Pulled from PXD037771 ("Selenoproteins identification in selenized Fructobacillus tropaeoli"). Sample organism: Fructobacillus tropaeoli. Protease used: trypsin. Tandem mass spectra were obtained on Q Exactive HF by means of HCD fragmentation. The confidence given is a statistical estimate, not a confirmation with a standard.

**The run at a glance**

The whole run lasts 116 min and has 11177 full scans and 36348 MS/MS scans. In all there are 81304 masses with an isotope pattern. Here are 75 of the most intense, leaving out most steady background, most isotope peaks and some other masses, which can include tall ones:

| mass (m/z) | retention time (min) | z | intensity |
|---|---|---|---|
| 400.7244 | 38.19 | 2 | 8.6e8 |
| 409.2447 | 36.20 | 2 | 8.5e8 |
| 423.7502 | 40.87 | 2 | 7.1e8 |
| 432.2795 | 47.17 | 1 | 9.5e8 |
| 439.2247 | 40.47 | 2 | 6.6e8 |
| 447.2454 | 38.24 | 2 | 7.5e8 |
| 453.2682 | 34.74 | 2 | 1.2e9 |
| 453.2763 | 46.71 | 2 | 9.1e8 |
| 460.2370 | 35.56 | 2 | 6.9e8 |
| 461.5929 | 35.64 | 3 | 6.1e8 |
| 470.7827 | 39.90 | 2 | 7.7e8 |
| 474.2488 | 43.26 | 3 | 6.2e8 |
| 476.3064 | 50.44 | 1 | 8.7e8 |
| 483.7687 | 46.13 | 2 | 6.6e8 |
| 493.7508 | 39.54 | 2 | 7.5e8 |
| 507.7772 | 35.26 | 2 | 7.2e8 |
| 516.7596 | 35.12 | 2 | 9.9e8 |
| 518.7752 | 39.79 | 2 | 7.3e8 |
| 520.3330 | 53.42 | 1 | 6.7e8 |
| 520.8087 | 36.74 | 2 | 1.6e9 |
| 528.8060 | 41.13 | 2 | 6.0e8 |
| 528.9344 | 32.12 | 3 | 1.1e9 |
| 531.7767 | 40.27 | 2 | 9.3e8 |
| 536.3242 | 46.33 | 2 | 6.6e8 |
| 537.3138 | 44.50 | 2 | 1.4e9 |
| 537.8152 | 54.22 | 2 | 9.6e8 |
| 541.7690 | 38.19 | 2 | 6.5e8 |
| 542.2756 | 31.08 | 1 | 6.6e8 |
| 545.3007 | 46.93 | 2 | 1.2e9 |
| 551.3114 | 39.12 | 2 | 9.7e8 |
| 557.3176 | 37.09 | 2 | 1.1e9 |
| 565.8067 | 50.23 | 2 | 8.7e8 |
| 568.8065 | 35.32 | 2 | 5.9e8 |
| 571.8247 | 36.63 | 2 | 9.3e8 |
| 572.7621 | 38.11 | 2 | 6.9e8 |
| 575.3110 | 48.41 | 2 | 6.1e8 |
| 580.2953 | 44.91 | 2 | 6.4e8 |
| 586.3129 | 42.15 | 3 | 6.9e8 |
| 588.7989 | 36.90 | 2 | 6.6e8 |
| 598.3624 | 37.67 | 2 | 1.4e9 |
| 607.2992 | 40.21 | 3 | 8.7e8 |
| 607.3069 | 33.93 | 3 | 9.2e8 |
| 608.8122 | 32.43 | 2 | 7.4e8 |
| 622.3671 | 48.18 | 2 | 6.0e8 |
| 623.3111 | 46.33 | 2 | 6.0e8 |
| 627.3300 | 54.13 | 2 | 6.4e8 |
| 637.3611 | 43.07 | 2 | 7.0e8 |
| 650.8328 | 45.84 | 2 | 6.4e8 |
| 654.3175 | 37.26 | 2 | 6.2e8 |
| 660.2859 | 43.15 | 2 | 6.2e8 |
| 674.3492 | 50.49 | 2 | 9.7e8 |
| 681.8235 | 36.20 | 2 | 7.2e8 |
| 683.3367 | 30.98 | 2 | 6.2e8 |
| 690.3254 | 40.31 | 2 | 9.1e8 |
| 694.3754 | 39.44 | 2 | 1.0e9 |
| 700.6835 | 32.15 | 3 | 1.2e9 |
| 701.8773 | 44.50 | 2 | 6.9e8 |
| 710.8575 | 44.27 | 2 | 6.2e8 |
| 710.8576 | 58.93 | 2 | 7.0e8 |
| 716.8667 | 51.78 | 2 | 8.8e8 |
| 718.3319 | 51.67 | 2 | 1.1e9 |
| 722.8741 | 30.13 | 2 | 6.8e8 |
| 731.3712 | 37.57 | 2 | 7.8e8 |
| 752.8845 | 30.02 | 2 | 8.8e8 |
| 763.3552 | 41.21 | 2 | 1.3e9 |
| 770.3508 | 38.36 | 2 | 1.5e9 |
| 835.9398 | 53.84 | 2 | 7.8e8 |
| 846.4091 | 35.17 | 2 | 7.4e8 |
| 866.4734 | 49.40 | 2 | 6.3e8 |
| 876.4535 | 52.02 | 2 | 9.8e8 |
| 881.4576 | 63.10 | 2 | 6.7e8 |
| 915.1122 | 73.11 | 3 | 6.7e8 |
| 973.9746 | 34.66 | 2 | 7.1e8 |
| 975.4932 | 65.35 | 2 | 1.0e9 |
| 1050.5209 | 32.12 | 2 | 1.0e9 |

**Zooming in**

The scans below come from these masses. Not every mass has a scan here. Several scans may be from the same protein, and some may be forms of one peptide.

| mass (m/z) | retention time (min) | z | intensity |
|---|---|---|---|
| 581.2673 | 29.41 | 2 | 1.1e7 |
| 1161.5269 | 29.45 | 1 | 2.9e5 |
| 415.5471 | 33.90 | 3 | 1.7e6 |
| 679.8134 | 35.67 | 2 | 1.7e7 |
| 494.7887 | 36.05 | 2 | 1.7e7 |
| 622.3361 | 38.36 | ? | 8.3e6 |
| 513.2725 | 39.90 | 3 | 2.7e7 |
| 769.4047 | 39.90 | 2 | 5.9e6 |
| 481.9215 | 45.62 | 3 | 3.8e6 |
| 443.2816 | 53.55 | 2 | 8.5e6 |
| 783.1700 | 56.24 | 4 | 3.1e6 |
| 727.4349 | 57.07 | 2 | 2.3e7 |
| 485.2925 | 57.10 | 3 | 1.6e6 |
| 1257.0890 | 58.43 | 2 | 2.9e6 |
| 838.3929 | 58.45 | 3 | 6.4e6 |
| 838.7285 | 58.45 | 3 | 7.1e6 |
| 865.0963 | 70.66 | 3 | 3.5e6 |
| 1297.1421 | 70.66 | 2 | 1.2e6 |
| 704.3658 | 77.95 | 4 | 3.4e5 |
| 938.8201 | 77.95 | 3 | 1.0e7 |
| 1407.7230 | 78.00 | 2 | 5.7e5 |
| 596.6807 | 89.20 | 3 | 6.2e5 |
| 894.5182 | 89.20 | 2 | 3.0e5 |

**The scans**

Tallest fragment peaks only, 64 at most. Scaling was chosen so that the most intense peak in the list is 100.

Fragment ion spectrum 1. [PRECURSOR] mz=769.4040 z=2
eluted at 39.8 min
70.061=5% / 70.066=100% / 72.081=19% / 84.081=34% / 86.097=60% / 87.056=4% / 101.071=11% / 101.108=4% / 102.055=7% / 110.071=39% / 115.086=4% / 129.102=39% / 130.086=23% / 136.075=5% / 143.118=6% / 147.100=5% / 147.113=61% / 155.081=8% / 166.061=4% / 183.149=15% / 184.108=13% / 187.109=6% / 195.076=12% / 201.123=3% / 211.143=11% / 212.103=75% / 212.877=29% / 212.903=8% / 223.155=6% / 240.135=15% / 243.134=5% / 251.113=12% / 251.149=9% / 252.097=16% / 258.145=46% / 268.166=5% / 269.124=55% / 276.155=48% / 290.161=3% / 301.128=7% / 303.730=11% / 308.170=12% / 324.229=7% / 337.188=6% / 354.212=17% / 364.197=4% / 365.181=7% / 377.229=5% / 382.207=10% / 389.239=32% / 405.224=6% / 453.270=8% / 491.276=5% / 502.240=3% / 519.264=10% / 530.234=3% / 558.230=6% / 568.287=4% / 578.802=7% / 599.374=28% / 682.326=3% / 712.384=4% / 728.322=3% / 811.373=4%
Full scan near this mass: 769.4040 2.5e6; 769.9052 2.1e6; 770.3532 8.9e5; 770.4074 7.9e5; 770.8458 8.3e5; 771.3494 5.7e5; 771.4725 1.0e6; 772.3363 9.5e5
Annotation: 147.113 y(1), 276.155 y(2), 389.239 y(3), 599.374 y(5), 578.802 y(9)++, 712.384 y(12)++, 212.103 b(2), 269.124 b(3), 382.207 b(4), 519.264 b(5), 682.326 b(6), 811.373 b(7), 129.102 y(1)-H2O, 130.086 y(1)-NH3, 258.145 y(2)-H2O, 195.076 b(2)-NH3, 251.113 b(3)-H2O, 252.097 b(3)-NH3, 364.197 b(4)-H2O, 365.181 b(4)-NH3, 502.240 b(5)-NH3, 87.056 a(1), 184.108 a(2), 354.212 a(4), 155.081 PG internal, 183.149 PL-CO internal, 211.143 PL internal, 223.155 IH-CO internal, 243.134 LE internal, 251.149 IH internal, 268.166 PGI internal, 301.128 HY internal, 308.170 GIH internal, 324.229 PLL internal, 405.224 PGIH internal, 453.270 PLLE internal, 558.230 HYEQ internal, 568.287 PGIHY internal, 70.066 imm. P, 84.081 imm. K-NH3, 86.097 imm. L/I, 101.071 imm. Q, 101.108 imm. K, 102.055 imm. E, 110.071 imm. H, 136.075 imm. Y
Candidate: NPGIHYEQPLLEK (prob. 0.99)
Protein: UDP-N-acetylmuramoylalanine--D-glutamate ligase (murD, A0A3F3HC32)

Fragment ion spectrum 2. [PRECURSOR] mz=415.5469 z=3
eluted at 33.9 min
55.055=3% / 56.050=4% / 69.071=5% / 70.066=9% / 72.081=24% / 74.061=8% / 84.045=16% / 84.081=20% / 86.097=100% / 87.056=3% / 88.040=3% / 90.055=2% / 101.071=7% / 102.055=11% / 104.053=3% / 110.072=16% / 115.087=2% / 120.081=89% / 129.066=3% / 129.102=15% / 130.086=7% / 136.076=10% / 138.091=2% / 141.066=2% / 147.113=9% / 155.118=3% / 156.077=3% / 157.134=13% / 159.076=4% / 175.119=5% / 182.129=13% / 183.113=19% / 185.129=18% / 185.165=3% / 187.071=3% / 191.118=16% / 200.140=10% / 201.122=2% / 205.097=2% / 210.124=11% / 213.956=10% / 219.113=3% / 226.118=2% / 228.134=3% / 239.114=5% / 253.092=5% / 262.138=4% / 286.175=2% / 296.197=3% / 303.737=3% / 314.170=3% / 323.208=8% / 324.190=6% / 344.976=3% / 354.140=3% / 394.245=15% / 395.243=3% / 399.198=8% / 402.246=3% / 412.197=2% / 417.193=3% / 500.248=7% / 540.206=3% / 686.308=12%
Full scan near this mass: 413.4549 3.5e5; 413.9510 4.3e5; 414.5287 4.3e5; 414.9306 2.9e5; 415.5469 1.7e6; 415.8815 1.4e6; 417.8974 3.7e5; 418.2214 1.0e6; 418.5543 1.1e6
Annotation: 147.113 y(1), 74.061 y(1)++, 262.138 y(2), 399.198 y(3), 500.248 y(4), 686.308 y(6), 417.193 y(7)++, 228.134 b(2), 129.102 y(1)-H2O, 130.086 y(1)-NH3, 210.124 b(2)-H2O, 323.208 b(3)-H2O, 324.190 b(3)-NH3, 394.245 b(4)-H2O, 101.071 a(1), 200.140 a(2), 157.134 IA-CO internal, 159.076 GE-CO internal, 185.129 IA internal, 187.071 GE internal, 191.118 AF-CO internal, 205.097 FG internal, 219.113 AF internal, 239.114 TH internal, 253.092 HD internal, 354.140 THD internal, 72.081 imm. V, 84.045 imm. E-H2O, 84.081 imm. K-NH3, 86.097 imm. L/I, 88.040 imm. D, 102.055 imm. E, 110.072 imm. H, 120.081 imm. F
Candidate: QVIAFGETHDK (prob. 0.99)
Protein: UDP-N-acetylmuramoylalanine--D-glutamate ligase (murD, A0A3F3HC32)

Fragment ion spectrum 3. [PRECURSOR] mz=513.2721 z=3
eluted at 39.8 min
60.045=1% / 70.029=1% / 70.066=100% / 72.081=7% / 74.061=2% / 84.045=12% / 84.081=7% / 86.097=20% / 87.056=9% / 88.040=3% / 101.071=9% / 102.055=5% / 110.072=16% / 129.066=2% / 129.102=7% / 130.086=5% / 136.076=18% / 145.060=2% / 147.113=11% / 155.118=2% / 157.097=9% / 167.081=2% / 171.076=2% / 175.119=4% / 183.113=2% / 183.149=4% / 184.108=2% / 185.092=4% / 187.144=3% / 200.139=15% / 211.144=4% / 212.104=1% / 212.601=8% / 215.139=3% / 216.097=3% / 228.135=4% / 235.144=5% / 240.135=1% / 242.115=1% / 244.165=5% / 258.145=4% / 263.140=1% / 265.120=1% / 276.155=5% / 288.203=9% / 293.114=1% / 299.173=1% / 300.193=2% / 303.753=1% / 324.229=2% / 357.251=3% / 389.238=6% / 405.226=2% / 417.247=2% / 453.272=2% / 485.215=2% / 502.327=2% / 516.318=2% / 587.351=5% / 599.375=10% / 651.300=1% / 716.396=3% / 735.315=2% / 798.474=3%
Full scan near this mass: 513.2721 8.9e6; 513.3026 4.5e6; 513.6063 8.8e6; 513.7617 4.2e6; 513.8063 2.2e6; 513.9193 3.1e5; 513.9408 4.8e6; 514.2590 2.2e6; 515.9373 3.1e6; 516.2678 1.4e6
Same neutral mass as scan 1, in a different charge state and at about the same time. Recurring here: scan 1's b(2), y(1), y(2), y(3) and y(5).
Annotation: 147.113 y(1), 74.061 y(1)++, 276.155 y(2), 389.238 y(3), 502.327 y(4), 599.375 y(5), 300.193 y(5)++, 212.104 b(2), 129.102 y(1)-H2O, 130.086 y(1)-NH3, 258.145 y(2)-H2O, 87.056 a(1), 184.108 a(2), 183.149 PL-CO internal, 211.144 PL internal, 265.120 YE-CO internal, 293.114 YE internal, 324.229 PLL internal, 405.226 PGIH internal, 453.272 PLLE internal, 70.066 imm. P, 84.045 imm. E-H2O, 84.081 imm. K-NH3, 86.097 imm. L/I, 101.071 imm. Q, 102.055 imm. E, 110.072 imm. H, 136.076 imm. Y
Candidate: NPGIHYEQPLLEK (prob. 0.99)
Protein: UDP-N-acetylmuramoylalanine--D-glutamate ligase (murD, A0A3F3HC32)

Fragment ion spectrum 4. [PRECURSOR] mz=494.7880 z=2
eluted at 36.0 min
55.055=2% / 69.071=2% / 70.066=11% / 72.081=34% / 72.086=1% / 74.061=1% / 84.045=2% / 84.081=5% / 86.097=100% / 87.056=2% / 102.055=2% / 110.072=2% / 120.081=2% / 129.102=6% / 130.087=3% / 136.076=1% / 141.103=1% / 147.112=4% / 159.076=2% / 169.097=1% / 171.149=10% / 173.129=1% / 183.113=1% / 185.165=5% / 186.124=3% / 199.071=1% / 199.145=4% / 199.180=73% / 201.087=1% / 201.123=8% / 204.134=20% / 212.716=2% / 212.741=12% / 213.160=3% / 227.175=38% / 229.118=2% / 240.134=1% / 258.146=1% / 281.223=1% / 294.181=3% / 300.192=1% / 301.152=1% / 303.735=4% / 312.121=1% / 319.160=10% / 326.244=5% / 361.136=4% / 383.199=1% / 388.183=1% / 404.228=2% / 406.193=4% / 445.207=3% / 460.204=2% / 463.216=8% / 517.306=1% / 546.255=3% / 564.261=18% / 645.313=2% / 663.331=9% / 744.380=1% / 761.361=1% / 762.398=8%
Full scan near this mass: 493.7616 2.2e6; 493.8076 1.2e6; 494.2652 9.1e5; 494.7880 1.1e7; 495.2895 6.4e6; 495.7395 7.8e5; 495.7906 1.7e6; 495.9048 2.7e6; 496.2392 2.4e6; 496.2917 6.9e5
Annotation: 147.112 y(1), 204.134 y(2), 319.160 y(3), 406.193 y(4), 463.216 y(5), 564.261 y(6), 663.331 y(7), 762.398 y(8), 227.175 b(2), 326.244 b(3), 129.102 y(1)-H2O, 130.087 y(1)-NH3, 186.124 y(2)-H2O, 301.152 y(3)-H2O, 388.183 y(4)-H2O, 445.207 y(5)-H2O, 546.255 y(6)-H2O, 645.313 y(7)-H2O, 199.180 a(2), 159.076 TG internal, 171.149 VV-CO internal, 173.129 VT-CO internal, 183.113 VT-H2O internal, 185.165 IV-CO internal, 199.145 VV internal, 201.123 VT internal, 213.160 IV internal, 240.134 VTG-H2O internal, 258.146 VTG internal, 300.192 VVT internal, 361.136 TGSN(deam) internal, 72.081 imm. V, 74.061 imm. T, 84.081 imm. K-NH3, 86.097 imm. L/I
Candidate: LIVVTGSN(deam)GK (prob. 0.99)
Protein: UDP-N-acetylmuramoylalanine--D-glutamate ligase (murD, A0A3F3HC32)

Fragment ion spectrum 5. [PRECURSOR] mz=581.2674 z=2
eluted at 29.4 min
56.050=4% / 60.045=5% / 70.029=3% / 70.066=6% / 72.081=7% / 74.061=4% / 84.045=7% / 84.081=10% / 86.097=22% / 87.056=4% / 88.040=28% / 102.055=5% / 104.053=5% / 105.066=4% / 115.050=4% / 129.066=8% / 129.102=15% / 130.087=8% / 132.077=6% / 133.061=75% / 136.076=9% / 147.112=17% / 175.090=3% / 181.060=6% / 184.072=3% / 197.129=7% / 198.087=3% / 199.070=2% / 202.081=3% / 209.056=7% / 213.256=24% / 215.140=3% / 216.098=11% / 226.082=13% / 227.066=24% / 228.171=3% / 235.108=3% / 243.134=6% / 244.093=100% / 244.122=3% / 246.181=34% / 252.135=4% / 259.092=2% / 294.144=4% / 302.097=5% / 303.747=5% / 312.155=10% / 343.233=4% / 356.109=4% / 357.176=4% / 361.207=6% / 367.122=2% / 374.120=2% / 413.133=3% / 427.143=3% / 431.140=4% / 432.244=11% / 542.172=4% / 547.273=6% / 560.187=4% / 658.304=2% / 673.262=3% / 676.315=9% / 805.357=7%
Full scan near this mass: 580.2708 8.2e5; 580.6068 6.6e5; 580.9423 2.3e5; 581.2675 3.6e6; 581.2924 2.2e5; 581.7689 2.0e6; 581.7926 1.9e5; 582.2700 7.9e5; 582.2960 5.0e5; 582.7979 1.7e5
Annotation: 147.112 y(1), 246.181 y(2), 361.207 y(3), 432.244 y(4), 547.273 y(5), 676.315 y(6), 805.357 y(7), 244.093 b(2), 357.176 b(3), 129.102 y(1)-H2O, 130.087 y(1)-NH3, 228.171 y(2)-H2O, 658.304 y(6)-H2O, 226.082 b(2)-H2O, 227.066 b(2)-NH3, 88.040 a(1), 216.098 a(2), 215.140 IE-CO internal, 243.134 IE internal, 259.092 EE internal, 302.097 DAD internal, 356.109 EED-H2O internal, 374.120 EED internal, 431.140 EDAD internal, 72.081 imm. V, 84.045 imm. E-H2O, 84.081 imm. K-NH3, 86.097 imm. L/I, 102.055 imm. E
Candidate: DQIEEDADVK (prob. 0.99)
Protein: UDP-N-acetylmuramoylalanine--D-glutamate ligase (murD, A0A3F3HC32)

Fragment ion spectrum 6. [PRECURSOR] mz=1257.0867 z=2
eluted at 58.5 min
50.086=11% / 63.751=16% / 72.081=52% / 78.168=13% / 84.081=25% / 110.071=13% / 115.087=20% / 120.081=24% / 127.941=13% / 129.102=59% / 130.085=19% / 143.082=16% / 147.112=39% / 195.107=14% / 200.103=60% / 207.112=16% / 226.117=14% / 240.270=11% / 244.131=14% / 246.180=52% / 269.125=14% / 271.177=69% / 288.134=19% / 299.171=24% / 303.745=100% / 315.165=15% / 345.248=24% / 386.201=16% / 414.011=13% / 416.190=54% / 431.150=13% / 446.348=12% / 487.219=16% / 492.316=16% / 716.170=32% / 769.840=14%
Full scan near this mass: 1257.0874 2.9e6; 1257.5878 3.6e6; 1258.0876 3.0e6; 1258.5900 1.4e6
Annotation: 147.112 y(1), 246.180 y(2), 345.248 y(3), 492.316 y(4), 143.082 b(2), 200.103 b(3), 299.171 b(4), 386.201 b(5), 129.102 y(1)-H2O, 130.085 y(1)-NH3, 115.087 a(2), 271.177 a(4), 315.165 AGVS internal, 72.081 imm. V, 84.081 imm. K-NH3, 120.081 imm. F
Candidate: AAGVSFAENDQAESLAEDTDFVVK (prob. 0.90)
Protein: UDP-N-acetylmuramoylalanine--D-glutamate ligase (murD, A0A3F3HC32)

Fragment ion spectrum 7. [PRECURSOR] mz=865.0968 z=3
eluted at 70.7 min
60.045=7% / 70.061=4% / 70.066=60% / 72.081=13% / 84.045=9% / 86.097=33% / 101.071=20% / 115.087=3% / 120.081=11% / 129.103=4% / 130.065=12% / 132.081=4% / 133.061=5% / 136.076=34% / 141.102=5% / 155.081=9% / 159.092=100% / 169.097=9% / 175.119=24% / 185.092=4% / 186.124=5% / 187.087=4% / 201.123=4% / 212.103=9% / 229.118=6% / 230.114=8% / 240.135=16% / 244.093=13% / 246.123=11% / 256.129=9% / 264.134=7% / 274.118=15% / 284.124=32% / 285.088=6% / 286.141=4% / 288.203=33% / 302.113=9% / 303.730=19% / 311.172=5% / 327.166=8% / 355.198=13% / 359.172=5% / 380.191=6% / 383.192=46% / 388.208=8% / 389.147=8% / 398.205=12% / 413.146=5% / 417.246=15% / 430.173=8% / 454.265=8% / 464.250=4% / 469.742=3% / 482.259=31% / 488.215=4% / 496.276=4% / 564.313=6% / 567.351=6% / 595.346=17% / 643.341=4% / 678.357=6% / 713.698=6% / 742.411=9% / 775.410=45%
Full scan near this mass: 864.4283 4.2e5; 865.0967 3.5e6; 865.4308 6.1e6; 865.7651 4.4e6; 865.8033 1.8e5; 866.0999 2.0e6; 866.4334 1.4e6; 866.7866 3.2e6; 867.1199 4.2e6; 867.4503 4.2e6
Annotation: 175.119 y(1), 288.203 y(2), 417.246 y(3), 564.313 y(4), 678.357 y(5), 775.410 y(6), 388.208 y(6)++, 469.742 y(7)++, 155.081 b(2), 284.124 b(3), 383.192 b(4), 482.259 b(5), 595.346 b(6), 742.411 b(7), 464.250 b(5)-H2O, 256.129 a(3), 355.198 a(4), 454.265 a(5), 567.351 a(6), 141.102 PA-CO internal, 169.097 PA internal, 185.092 SP internal, 201.123 EV-CO internal, 212.103 PN internal, 229.118 EV internal, 230.114 AAS internal, 240.135 PAA internal, 244.093 DQ internal, 246.123 SW-CO internal, 274.118 SW internal, 286.141 GEV internal, 302.113 WD internal, 311.172 PAAA internal, 327.166 SPAA internal, 359.172 PNF internal, 389.147 SWD internal, 398.205 PAAAS internal, 430.173 WDQ internal, 488.215 PNFE internal, 60.045 imm. S, 70.066 imm. P, 72.081 imm. V, 84.045 imm. E-H2O, 86.097 imm. L/I, 101.071 imm. Q, 120.081 imm. F, 136.076 imm. Y, 159.092 imm. W
Candidate: PGEVVLFSPAAASWDQYPNFEIR (prob. 0.98)
Protein: UDP-N-acetylmuramoylalanine--D-glutamate ligase (murD, A0A3F3HC32)

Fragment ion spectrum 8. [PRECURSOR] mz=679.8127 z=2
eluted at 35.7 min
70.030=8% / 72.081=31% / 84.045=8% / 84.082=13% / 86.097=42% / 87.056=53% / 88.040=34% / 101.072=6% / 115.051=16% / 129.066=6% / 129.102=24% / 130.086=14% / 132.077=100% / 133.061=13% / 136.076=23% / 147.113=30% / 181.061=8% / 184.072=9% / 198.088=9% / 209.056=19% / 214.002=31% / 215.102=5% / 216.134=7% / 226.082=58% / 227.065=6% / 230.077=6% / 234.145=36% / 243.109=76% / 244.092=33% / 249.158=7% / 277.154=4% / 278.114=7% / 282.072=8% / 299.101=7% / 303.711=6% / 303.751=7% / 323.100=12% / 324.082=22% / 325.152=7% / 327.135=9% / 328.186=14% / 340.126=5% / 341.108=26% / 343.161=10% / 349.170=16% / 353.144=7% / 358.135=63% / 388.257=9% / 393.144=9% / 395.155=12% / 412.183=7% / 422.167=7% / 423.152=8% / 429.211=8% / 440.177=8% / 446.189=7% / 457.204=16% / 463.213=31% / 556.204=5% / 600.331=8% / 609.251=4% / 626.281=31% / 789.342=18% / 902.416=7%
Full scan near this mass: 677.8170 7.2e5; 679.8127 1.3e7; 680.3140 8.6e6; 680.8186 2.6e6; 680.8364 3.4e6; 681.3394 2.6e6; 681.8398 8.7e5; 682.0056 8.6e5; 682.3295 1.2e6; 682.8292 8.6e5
Annotation: 147.113 y(1), 234.145 y(2), 349.170 y(3), 463.213 y(4), 626.281 y(5), 789.342 y(6), 243.109 b(2), 358.135 b(3), 457.204 b(4), 129.102 y(1)-H2O, 130.086 y(1)-NH3, 216.134 y(2)-H2O, 446.189 y(4)-NH3, 609.251 y(5)-NH3, 226.082 b(2)-NH3, 340.126 b(3)-H2O, 341.108 b(3)-NH3, 440.177 b(4)-NH3, 87.056 a(1), 429.211 a(4), 215.102 DV internal, 230.077 ND internal, 244.092 QD internal, 249.158 LY-CO internal, 277.154 LY internal, 278.114 YN internal, 327.135 YY internal, 328.186 DVL internal, 343.161 QDV internal, 556.204 YYND internal, 72.081 imm. V, 84.045 imm. Q-NH3, 84.082 imm. K-NH3, 86.097 imm. L/I, 88.040 imm. D, 101.072 imm. Q, 136.076 imm. Y
Candidate: NQDVLYYNDSK (prob. 0.99)
Protein: UDP-N-acetylmuramoylalanine--D-glutamate ligase (murD, A0A3F3HC32)

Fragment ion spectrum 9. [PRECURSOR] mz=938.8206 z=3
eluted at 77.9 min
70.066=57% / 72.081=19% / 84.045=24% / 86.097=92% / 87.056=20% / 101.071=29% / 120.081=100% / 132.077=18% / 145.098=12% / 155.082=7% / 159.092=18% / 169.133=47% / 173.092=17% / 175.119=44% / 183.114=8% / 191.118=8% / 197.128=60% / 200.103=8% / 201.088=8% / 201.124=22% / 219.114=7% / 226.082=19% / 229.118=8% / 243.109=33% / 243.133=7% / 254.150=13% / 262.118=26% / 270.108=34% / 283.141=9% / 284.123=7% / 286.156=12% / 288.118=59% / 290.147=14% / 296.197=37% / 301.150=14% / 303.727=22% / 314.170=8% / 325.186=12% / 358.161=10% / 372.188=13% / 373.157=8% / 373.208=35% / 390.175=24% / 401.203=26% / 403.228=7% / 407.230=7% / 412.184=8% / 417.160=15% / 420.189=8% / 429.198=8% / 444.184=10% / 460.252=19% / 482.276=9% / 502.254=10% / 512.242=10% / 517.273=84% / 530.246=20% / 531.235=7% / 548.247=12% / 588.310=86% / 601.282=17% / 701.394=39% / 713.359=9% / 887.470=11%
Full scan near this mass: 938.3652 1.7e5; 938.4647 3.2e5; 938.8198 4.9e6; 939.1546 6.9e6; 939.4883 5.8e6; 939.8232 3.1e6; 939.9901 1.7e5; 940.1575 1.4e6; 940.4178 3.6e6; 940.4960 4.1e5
Annotation: 175.119 y(1), 290.147 y(2), 403.228 y(3), 460.252 y(4), 517.273 y(5), 588.310 y(6), 701.394 y(7), 887.470 y(8), 173.092 b(2), 288.118 b(3), 401.203 b(4), 530.246 b(5), 601.282 b(6), 155.082 b(2)-H2O, 270.108 b(3)-H2O, 145.098 a(2), 373.208 a(4), 502.254 a(5), 169.133 PV-CO internal, 183.114 LS-H2O internal, 191.118 AF-CO internal, 197.128 PV internal, 200.103 QA internal, 201.088 EA internal, 201.124 LS internal, 219.114 AF internal, 229.118 DI internal, 243.109 NQ internal, 243.133 IE internal, 262.118 FN internal, 283.141 ATQ-H2O internal, 286.156 VW internal, 296.197 PVV internal, 301.150 ATQ internal, 314.170 IEA internal, 325.186 QPV internal, 358.161 DIE internal, 372.188 ATQA internal, 390.175 FNQ internal, 420.189 SAFN internal, 429.198 DIEA internal, 482.276 PVVW internal, 70.066 imm. P, 72.081 imm. V, 84.045 imm. E-H2O, 86.097 imm. L/I, 87.056 imm. N, 101.071 imm. Q, 120.081 imm. F, 159.092 imm. W
Candidate: ATDIEATQAALSAFNQPVVWLAGGLDR (prob. 0.99)
Protein: UDP-N-acetylmuramoylalanine--D-glutamate ligase (murD, A0A3F3HC32)

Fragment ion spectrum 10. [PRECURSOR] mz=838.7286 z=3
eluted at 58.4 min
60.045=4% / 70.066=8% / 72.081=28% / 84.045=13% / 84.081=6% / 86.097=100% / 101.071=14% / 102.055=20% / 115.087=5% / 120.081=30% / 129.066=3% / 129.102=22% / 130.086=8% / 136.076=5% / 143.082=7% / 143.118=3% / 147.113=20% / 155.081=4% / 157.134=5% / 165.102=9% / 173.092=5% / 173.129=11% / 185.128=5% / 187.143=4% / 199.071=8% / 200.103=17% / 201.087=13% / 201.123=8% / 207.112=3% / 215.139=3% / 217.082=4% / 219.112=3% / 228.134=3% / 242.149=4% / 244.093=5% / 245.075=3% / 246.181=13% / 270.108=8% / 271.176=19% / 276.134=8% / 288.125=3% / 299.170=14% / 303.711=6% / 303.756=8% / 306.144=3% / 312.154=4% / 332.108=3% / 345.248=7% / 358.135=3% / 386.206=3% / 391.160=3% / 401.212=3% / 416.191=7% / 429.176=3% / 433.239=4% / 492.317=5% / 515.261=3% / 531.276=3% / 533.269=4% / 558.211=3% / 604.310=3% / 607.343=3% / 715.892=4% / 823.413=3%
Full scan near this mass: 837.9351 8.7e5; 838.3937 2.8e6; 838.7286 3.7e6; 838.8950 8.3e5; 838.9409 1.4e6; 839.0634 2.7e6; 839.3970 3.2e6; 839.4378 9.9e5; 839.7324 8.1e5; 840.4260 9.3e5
Annotation: 147.113 y(1), 246.181 y(2), 345.248 y(3), 173.129 y(3)++, 492.317 y(4), 607.343 y(5), 823.413 y(7), 143.082 b(2), 200.103 b(3), 299.170 b(4), 386.206 b(5), 533.269 b(6), 604.310 b(7), 129.102 y(1)-H2O, 130.086 y(1)-NH3, 515.261 b(6)-H2O, 115.087 a(2), 271.176 a(4), 129.066 AG internal, 157.134 LA-CO internal, 173.092 AE-CO internal, 185.128 LA internal, 199.071 ES-H2O internal, 201.087 AE internal, 201.123 SL internal, 217.082 ES internal, 219.112 FA internal, 228.134 AGV internal, 244.093 EN internal, 245.075 ED internal, 306.144 SFA internal, 332.108 DTD internal, 358.135 NDQ internal, 429.176 NDQA internal, 60.045 imm. S, 72.081 imm. V, 84.045 imm. E-H2O, 84.081 imm. K-NH3, 86.097 imm. L/I, 101.071 imm. Q, 102.055 imm. E, 120.081 imm. F
Candidate: AAGVSFAENDQAESLAEDTDFVVK at M+1 (prob. 0.98)
Protein: UDP-N-acetylmuramoylalanine--D-glutamate ligase (murD, A0A3F3HC32)

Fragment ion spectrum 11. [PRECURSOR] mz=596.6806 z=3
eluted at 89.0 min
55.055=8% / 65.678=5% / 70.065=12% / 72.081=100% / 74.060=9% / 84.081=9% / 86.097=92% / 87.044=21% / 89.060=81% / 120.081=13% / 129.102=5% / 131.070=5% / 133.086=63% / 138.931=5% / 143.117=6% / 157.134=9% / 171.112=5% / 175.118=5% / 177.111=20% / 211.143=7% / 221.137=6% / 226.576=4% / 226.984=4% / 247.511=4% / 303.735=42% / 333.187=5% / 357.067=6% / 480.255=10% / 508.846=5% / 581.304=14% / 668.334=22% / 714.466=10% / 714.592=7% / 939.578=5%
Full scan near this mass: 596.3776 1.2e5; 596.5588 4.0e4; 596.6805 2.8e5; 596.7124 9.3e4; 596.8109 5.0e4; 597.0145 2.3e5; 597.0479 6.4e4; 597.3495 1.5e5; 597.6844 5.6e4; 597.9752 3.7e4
Annotation: 175.118 y(1), 333.187 y(3), 480.255 y(4), 581.304 y(5), 668.334 y(6), 211.143 b(2), 143.117 VA-CO internal, 171.112 VA internal, 70.065 imm. P, 72.081 imm. V, 74.060 imm. T, 86.097 imm. L/I, 120.081 imm. F
Candidate: IPILTEVAVALSTFTGR (prob. 0.90)
Protein: UDP-N-acetylmuramoylalanine--D-glutamate ligase (murD, A0A3F3HC32)

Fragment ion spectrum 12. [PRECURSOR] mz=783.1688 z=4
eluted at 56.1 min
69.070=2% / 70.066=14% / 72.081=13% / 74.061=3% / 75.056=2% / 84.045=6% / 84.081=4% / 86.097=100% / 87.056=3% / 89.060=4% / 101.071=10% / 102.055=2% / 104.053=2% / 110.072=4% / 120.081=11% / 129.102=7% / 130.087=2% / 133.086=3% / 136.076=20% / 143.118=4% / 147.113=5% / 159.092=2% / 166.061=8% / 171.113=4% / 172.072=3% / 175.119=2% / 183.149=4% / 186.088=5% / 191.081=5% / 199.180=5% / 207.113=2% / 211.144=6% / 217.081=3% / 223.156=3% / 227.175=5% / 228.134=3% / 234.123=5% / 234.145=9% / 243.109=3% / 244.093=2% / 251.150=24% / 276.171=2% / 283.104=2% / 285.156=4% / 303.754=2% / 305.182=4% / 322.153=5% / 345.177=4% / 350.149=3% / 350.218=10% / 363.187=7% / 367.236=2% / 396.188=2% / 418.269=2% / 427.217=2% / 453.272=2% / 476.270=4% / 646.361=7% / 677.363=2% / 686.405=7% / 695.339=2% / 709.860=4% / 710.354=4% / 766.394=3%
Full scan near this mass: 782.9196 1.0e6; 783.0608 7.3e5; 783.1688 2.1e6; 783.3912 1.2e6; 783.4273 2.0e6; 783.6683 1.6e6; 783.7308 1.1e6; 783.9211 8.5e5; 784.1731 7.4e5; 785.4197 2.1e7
Annotation: 147.113 y(1), 74.061 y(1)++, 234.145 y(2), 363.187 y(3), 476.270 y(4), 686.405 y(6), 251.150 b(2), 350.218 b(3), 695.339 b(6), 709.860 b(12)++, 766.394 b(13)++, 129.102 y(1)-H2O, 130.087 y(1)-NH3, 345.177 y(3)-H2O, 223.156 a(2), 143.118 GL-CO internal, 171.113 GL internal, 183.149 PL-CO internal, 186.088 GQ internal, 199.180 LI-CO internal, 211.144 PL internal, 217.081 DT internal, 227.175 LI internal, 228.134 QV internal, 243.109 GQG internal, 244.093 DQ internal, 427.217 LDTP internal, 453.272 PLIE internal, 70.066 imm. P, 72.081 imm. V, 84.045 imm. E-H2O, 84.081 imm. K-NH3, 86.097 imm. L/I, 101.071 imm. Q, 102.055 imm. E, 110.072 imm. H
Candidate: IHVTEDQRPDQVLILN(deam)GQGLDTPLIESK (prob. 0.65) or IHVTEDQRPDQVLILNGQGLDTPLIESK at M+1 (prob. 0.25)
Deamidation and a 13C precursor both add about 1 Da.
Protein: UDP-N-acetylmuramoylalanine--D-glutamate ligase (murD, A0A3F3HC32)

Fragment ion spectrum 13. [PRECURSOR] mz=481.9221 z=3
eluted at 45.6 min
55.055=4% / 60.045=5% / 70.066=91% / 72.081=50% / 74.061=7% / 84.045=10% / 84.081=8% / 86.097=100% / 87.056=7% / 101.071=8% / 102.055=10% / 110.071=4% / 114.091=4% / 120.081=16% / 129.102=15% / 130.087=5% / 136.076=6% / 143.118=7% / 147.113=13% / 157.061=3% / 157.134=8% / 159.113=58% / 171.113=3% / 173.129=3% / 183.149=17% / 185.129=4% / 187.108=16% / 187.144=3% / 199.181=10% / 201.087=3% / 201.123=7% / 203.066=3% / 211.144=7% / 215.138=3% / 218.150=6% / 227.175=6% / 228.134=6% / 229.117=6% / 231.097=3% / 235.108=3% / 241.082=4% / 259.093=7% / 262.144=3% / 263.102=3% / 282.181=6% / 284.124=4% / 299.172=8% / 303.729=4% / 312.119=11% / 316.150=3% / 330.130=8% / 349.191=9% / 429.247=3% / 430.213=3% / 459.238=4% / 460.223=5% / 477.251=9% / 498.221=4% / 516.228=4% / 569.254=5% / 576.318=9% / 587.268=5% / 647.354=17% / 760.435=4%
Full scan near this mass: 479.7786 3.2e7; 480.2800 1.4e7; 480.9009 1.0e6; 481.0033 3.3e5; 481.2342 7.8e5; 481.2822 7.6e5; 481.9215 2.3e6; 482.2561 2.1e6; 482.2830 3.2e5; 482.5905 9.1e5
Annotation: 147.113 y(1), 74.061 y(1)++, 218.150 y(2), 349.191 y(3), 477.251 y(4), 576.318 y(5), 647.354 y(6), 760.435 y(7), 429.247 y(8)++, 187.108 b(2), 316.150 b(3), 516.228 b(5), 587.268 b(6), 129.102 y(1)-H2O, 130.087 y(1)-NH3, 201.123 y(2)-NH3, 459.238 y(4)-H2O, 460.223 y(4)-NH3, 498.221 b(5)-H2O, 569.254 b(6)-H2O, 60.045 a(1), 159.113 a(2), 143.118 AV-CO internal, 157.134 LA-CO internal, 171.113 AV internal, 183.149 PL-CO internal, 185.129 LA internal, 201.087 EA internal, 211.144 PL internal, 228.134 VQ internal, 229.117 VE internal, 231.097 EE-CO internal, 241.082 EE-H2O internal, 259.093 EE internal, 282.181 APL internal, 299.172 AVQ internal, 312.119 EEA-H2O internal, 330.130 EEA internal, 430.213 AVQM internal, 70.066 imm. P, 72.081 imm. V, 84.045 imm. E-H2O, 84.081 imm. K-NH3, 86.097 imm. L/I, 101.071 imm. Q, 102.055 imm. E
Candidate: SVEEAAPLAVQMAK (prob. 0.99)
Protein: UDP-N-acetylmuramoylalanine--D-glutamate ligase (murD, A0A3F3HC32)

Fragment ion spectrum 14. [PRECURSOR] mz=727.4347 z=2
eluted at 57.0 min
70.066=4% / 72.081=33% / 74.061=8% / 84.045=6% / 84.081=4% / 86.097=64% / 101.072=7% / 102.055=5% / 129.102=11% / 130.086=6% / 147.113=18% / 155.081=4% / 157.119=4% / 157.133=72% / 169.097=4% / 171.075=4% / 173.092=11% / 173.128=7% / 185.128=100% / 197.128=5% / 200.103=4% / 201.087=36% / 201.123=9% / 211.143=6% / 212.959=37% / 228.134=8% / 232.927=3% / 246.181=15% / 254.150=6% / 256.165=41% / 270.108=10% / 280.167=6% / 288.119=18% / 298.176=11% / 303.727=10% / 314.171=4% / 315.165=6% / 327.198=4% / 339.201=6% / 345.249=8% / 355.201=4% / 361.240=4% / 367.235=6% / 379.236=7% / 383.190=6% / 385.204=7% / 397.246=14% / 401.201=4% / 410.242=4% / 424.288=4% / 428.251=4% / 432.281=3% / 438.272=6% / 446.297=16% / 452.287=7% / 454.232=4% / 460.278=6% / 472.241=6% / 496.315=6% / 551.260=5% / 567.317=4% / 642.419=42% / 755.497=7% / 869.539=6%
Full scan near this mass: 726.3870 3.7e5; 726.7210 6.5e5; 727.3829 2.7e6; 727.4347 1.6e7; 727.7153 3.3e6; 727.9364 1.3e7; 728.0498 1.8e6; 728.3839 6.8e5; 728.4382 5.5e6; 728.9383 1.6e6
Annotation: 147.113 y(1), 246.181 y(2), 345.249 y(3), 446.297 y(4), 642.419 y(6), 755.497 y(7), 869.539 y(8), 185.128 b(2), 256.165 b(3), 385.204 b(4), 472.241 b(5), 129.102 y(1)-H2O, 130.086 y(1)-NH3, 454.232 b(5)-H2O, 567.317 b(6)-H2O, 157.133 a(2), 173.092 AE-CO internal, 173.128 SL-CO internal, 197.128 PV internal, 201.087 AE internal, 201.123 SL internal, 211.143 LP internal, 228.134 LN internal, 270.108 AES-H2O internal, 280.167 PVT-H2O internal, 288.119 AES internal, 298.176 PVT internal, 314.171 LAE internal, 315.165 SLN internal, 397.246 PVTV internal, 401.201 LAES internal, 428.251 SLNL internal, 438.272 LNLP internal, 496.315 PVTVV internal, 70.066 imm. P, 72.081 imm. V, 74.061 imm. T, 84.045 imm. E-H2O, 84.081 imm. K-NH3, 86.097 imm. L/I, 102.055 imm. E
Candidate: ALAESLNLPVTVVK (prob. 0.99)
Protein: UDP-N-acetylmuramoylalanine--D-glutamate ligase (murD, A0A3F3HC32)

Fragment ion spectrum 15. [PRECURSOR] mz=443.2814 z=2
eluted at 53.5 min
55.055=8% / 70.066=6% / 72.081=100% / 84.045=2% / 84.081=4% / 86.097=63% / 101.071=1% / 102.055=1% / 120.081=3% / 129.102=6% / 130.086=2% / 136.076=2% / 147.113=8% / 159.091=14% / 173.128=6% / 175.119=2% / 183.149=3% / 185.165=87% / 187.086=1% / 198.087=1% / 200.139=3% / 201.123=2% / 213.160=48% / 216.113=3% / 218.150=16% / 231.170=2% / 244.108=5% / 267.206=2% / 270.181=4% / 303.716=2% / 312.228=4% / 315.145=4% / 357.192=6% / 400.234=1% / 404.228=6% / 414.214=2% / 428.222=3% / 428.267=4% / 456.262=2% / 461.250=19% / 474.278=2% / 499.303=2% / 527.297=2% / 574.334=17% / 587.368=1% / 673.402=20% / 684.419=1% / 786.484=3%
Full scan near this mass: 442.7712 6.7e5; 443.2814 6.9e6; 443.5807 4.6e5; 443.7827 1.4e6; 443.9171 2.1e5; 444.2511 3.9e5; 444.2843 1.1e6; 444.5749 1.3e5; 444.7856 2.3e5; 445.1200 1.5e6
Annotation: 147.113 y(1), 218.150 y(2), 404.228 y(3), 461.250 y(4), 574.334 y(5), 673.402 y(6), 786.484 y(7), 213.160 b(2), 312.228 b(3), 129.102 y(1)-H2O, 130.086 y(1)-NH3, 200.139 y(2)-H2O, 201.123 y(2)-NH3, 185.165 a(2), 216.113 GW-CO internal, 244.108 GW internal, 270.181 VLG internal, 315.145 GWA internal, 357.192 LGW internal, 456.262 VLGW internal, 72.081 imm. V, 84.081 imm. K-NH3, 86.097 imm. L/I, 159.091 imm. W
Candidate: VLVLGWAK (prob. 0.99)
Protein: UDP-N-acetylmuramoylalanine--D-glutamate ligase (murD, A0A3F3HC32)

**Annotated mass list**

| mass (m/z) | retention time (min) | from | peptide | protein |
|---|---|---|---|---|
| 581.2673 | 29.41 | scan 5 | DQIEEDADVK | murD |
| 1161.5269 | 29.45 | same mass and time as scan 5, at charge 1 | DQIEEDADVK | murD |
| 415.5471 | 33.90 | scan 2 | QVIAFGETHDK | murD |
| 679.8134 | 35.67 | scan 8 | NQDVLYYNDSK | murD |
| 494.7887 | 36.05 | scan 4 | LIVVTGSN(deam)GK | murD |
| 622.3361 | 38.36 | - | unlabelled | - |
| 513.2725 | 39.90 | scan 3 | NPGIHYEQPLLEK | murD |
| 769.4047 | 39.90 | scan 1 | NPGIHYEQPLLEK | murD |
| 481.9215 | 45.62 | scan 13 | SVEEAAPLAVQMAK | murD |
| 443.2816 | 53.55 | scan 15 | VLVLGWAK | murD |
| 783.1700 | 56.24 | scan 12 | IHVTEDQRPDQVLILN(deam)GQGLDTPLIESK (uncertain) | murD |
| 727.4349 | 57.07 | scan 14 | ALAESLNLPVTVVK | murD |
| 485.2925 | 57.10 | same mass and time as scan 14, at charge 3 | ALAESLNLPVTVVK | murD |
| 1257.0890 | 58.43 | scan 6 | AAGVSFAENDQAESLAEDTDFVVK | murD |
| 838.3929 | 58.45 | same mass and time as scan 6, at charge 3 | AAGVSFAENDQAESLAEDTDFVVK | murD |
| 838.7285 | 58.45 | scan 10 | AAGVSFAENDQAESLAEDTDFVVK at M+1 | murD |
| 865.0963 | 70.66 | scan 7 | PGEVVLFSPAAASWDQYPNFEIR | murD |
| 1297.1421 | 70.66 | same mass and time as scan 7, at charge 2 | PGEVVLFSPAAASWDQYPNFEIR | murD |
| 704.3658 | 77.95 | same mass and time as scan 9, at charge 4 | ATDIEATQAALSAFNQPVVWLAGGLDR | murD |
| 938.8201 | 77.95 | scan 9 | ATDIEATQAALSAFNQPVVWLAGGLDR | murD |
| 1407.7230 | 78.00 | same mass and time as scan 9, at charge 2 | ATDIEATQAALSAFNQPVVWLAGGLDR | murD |
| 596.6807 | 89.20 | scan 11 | IPILTEVAVALSTFTGR | murD |
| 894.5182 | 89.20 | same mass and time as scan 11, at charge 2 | IPILTEVAVALSTFTGR | murD |

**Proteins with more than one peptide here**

- Scans 1, 2, 3, 4, 5, 6, 7, 8, 9, 10, 11, 12, 13, 14 and 15: 13 peptides of UDP-N-acetylmuramoylalanine--D-glutamate ligase (murD, A0A3F3HC32). These scans cover residues 11-18, 40-49, 53-89, 95-121, 208-235, 320-357, 373-383 and 386-436 of its 451 residues.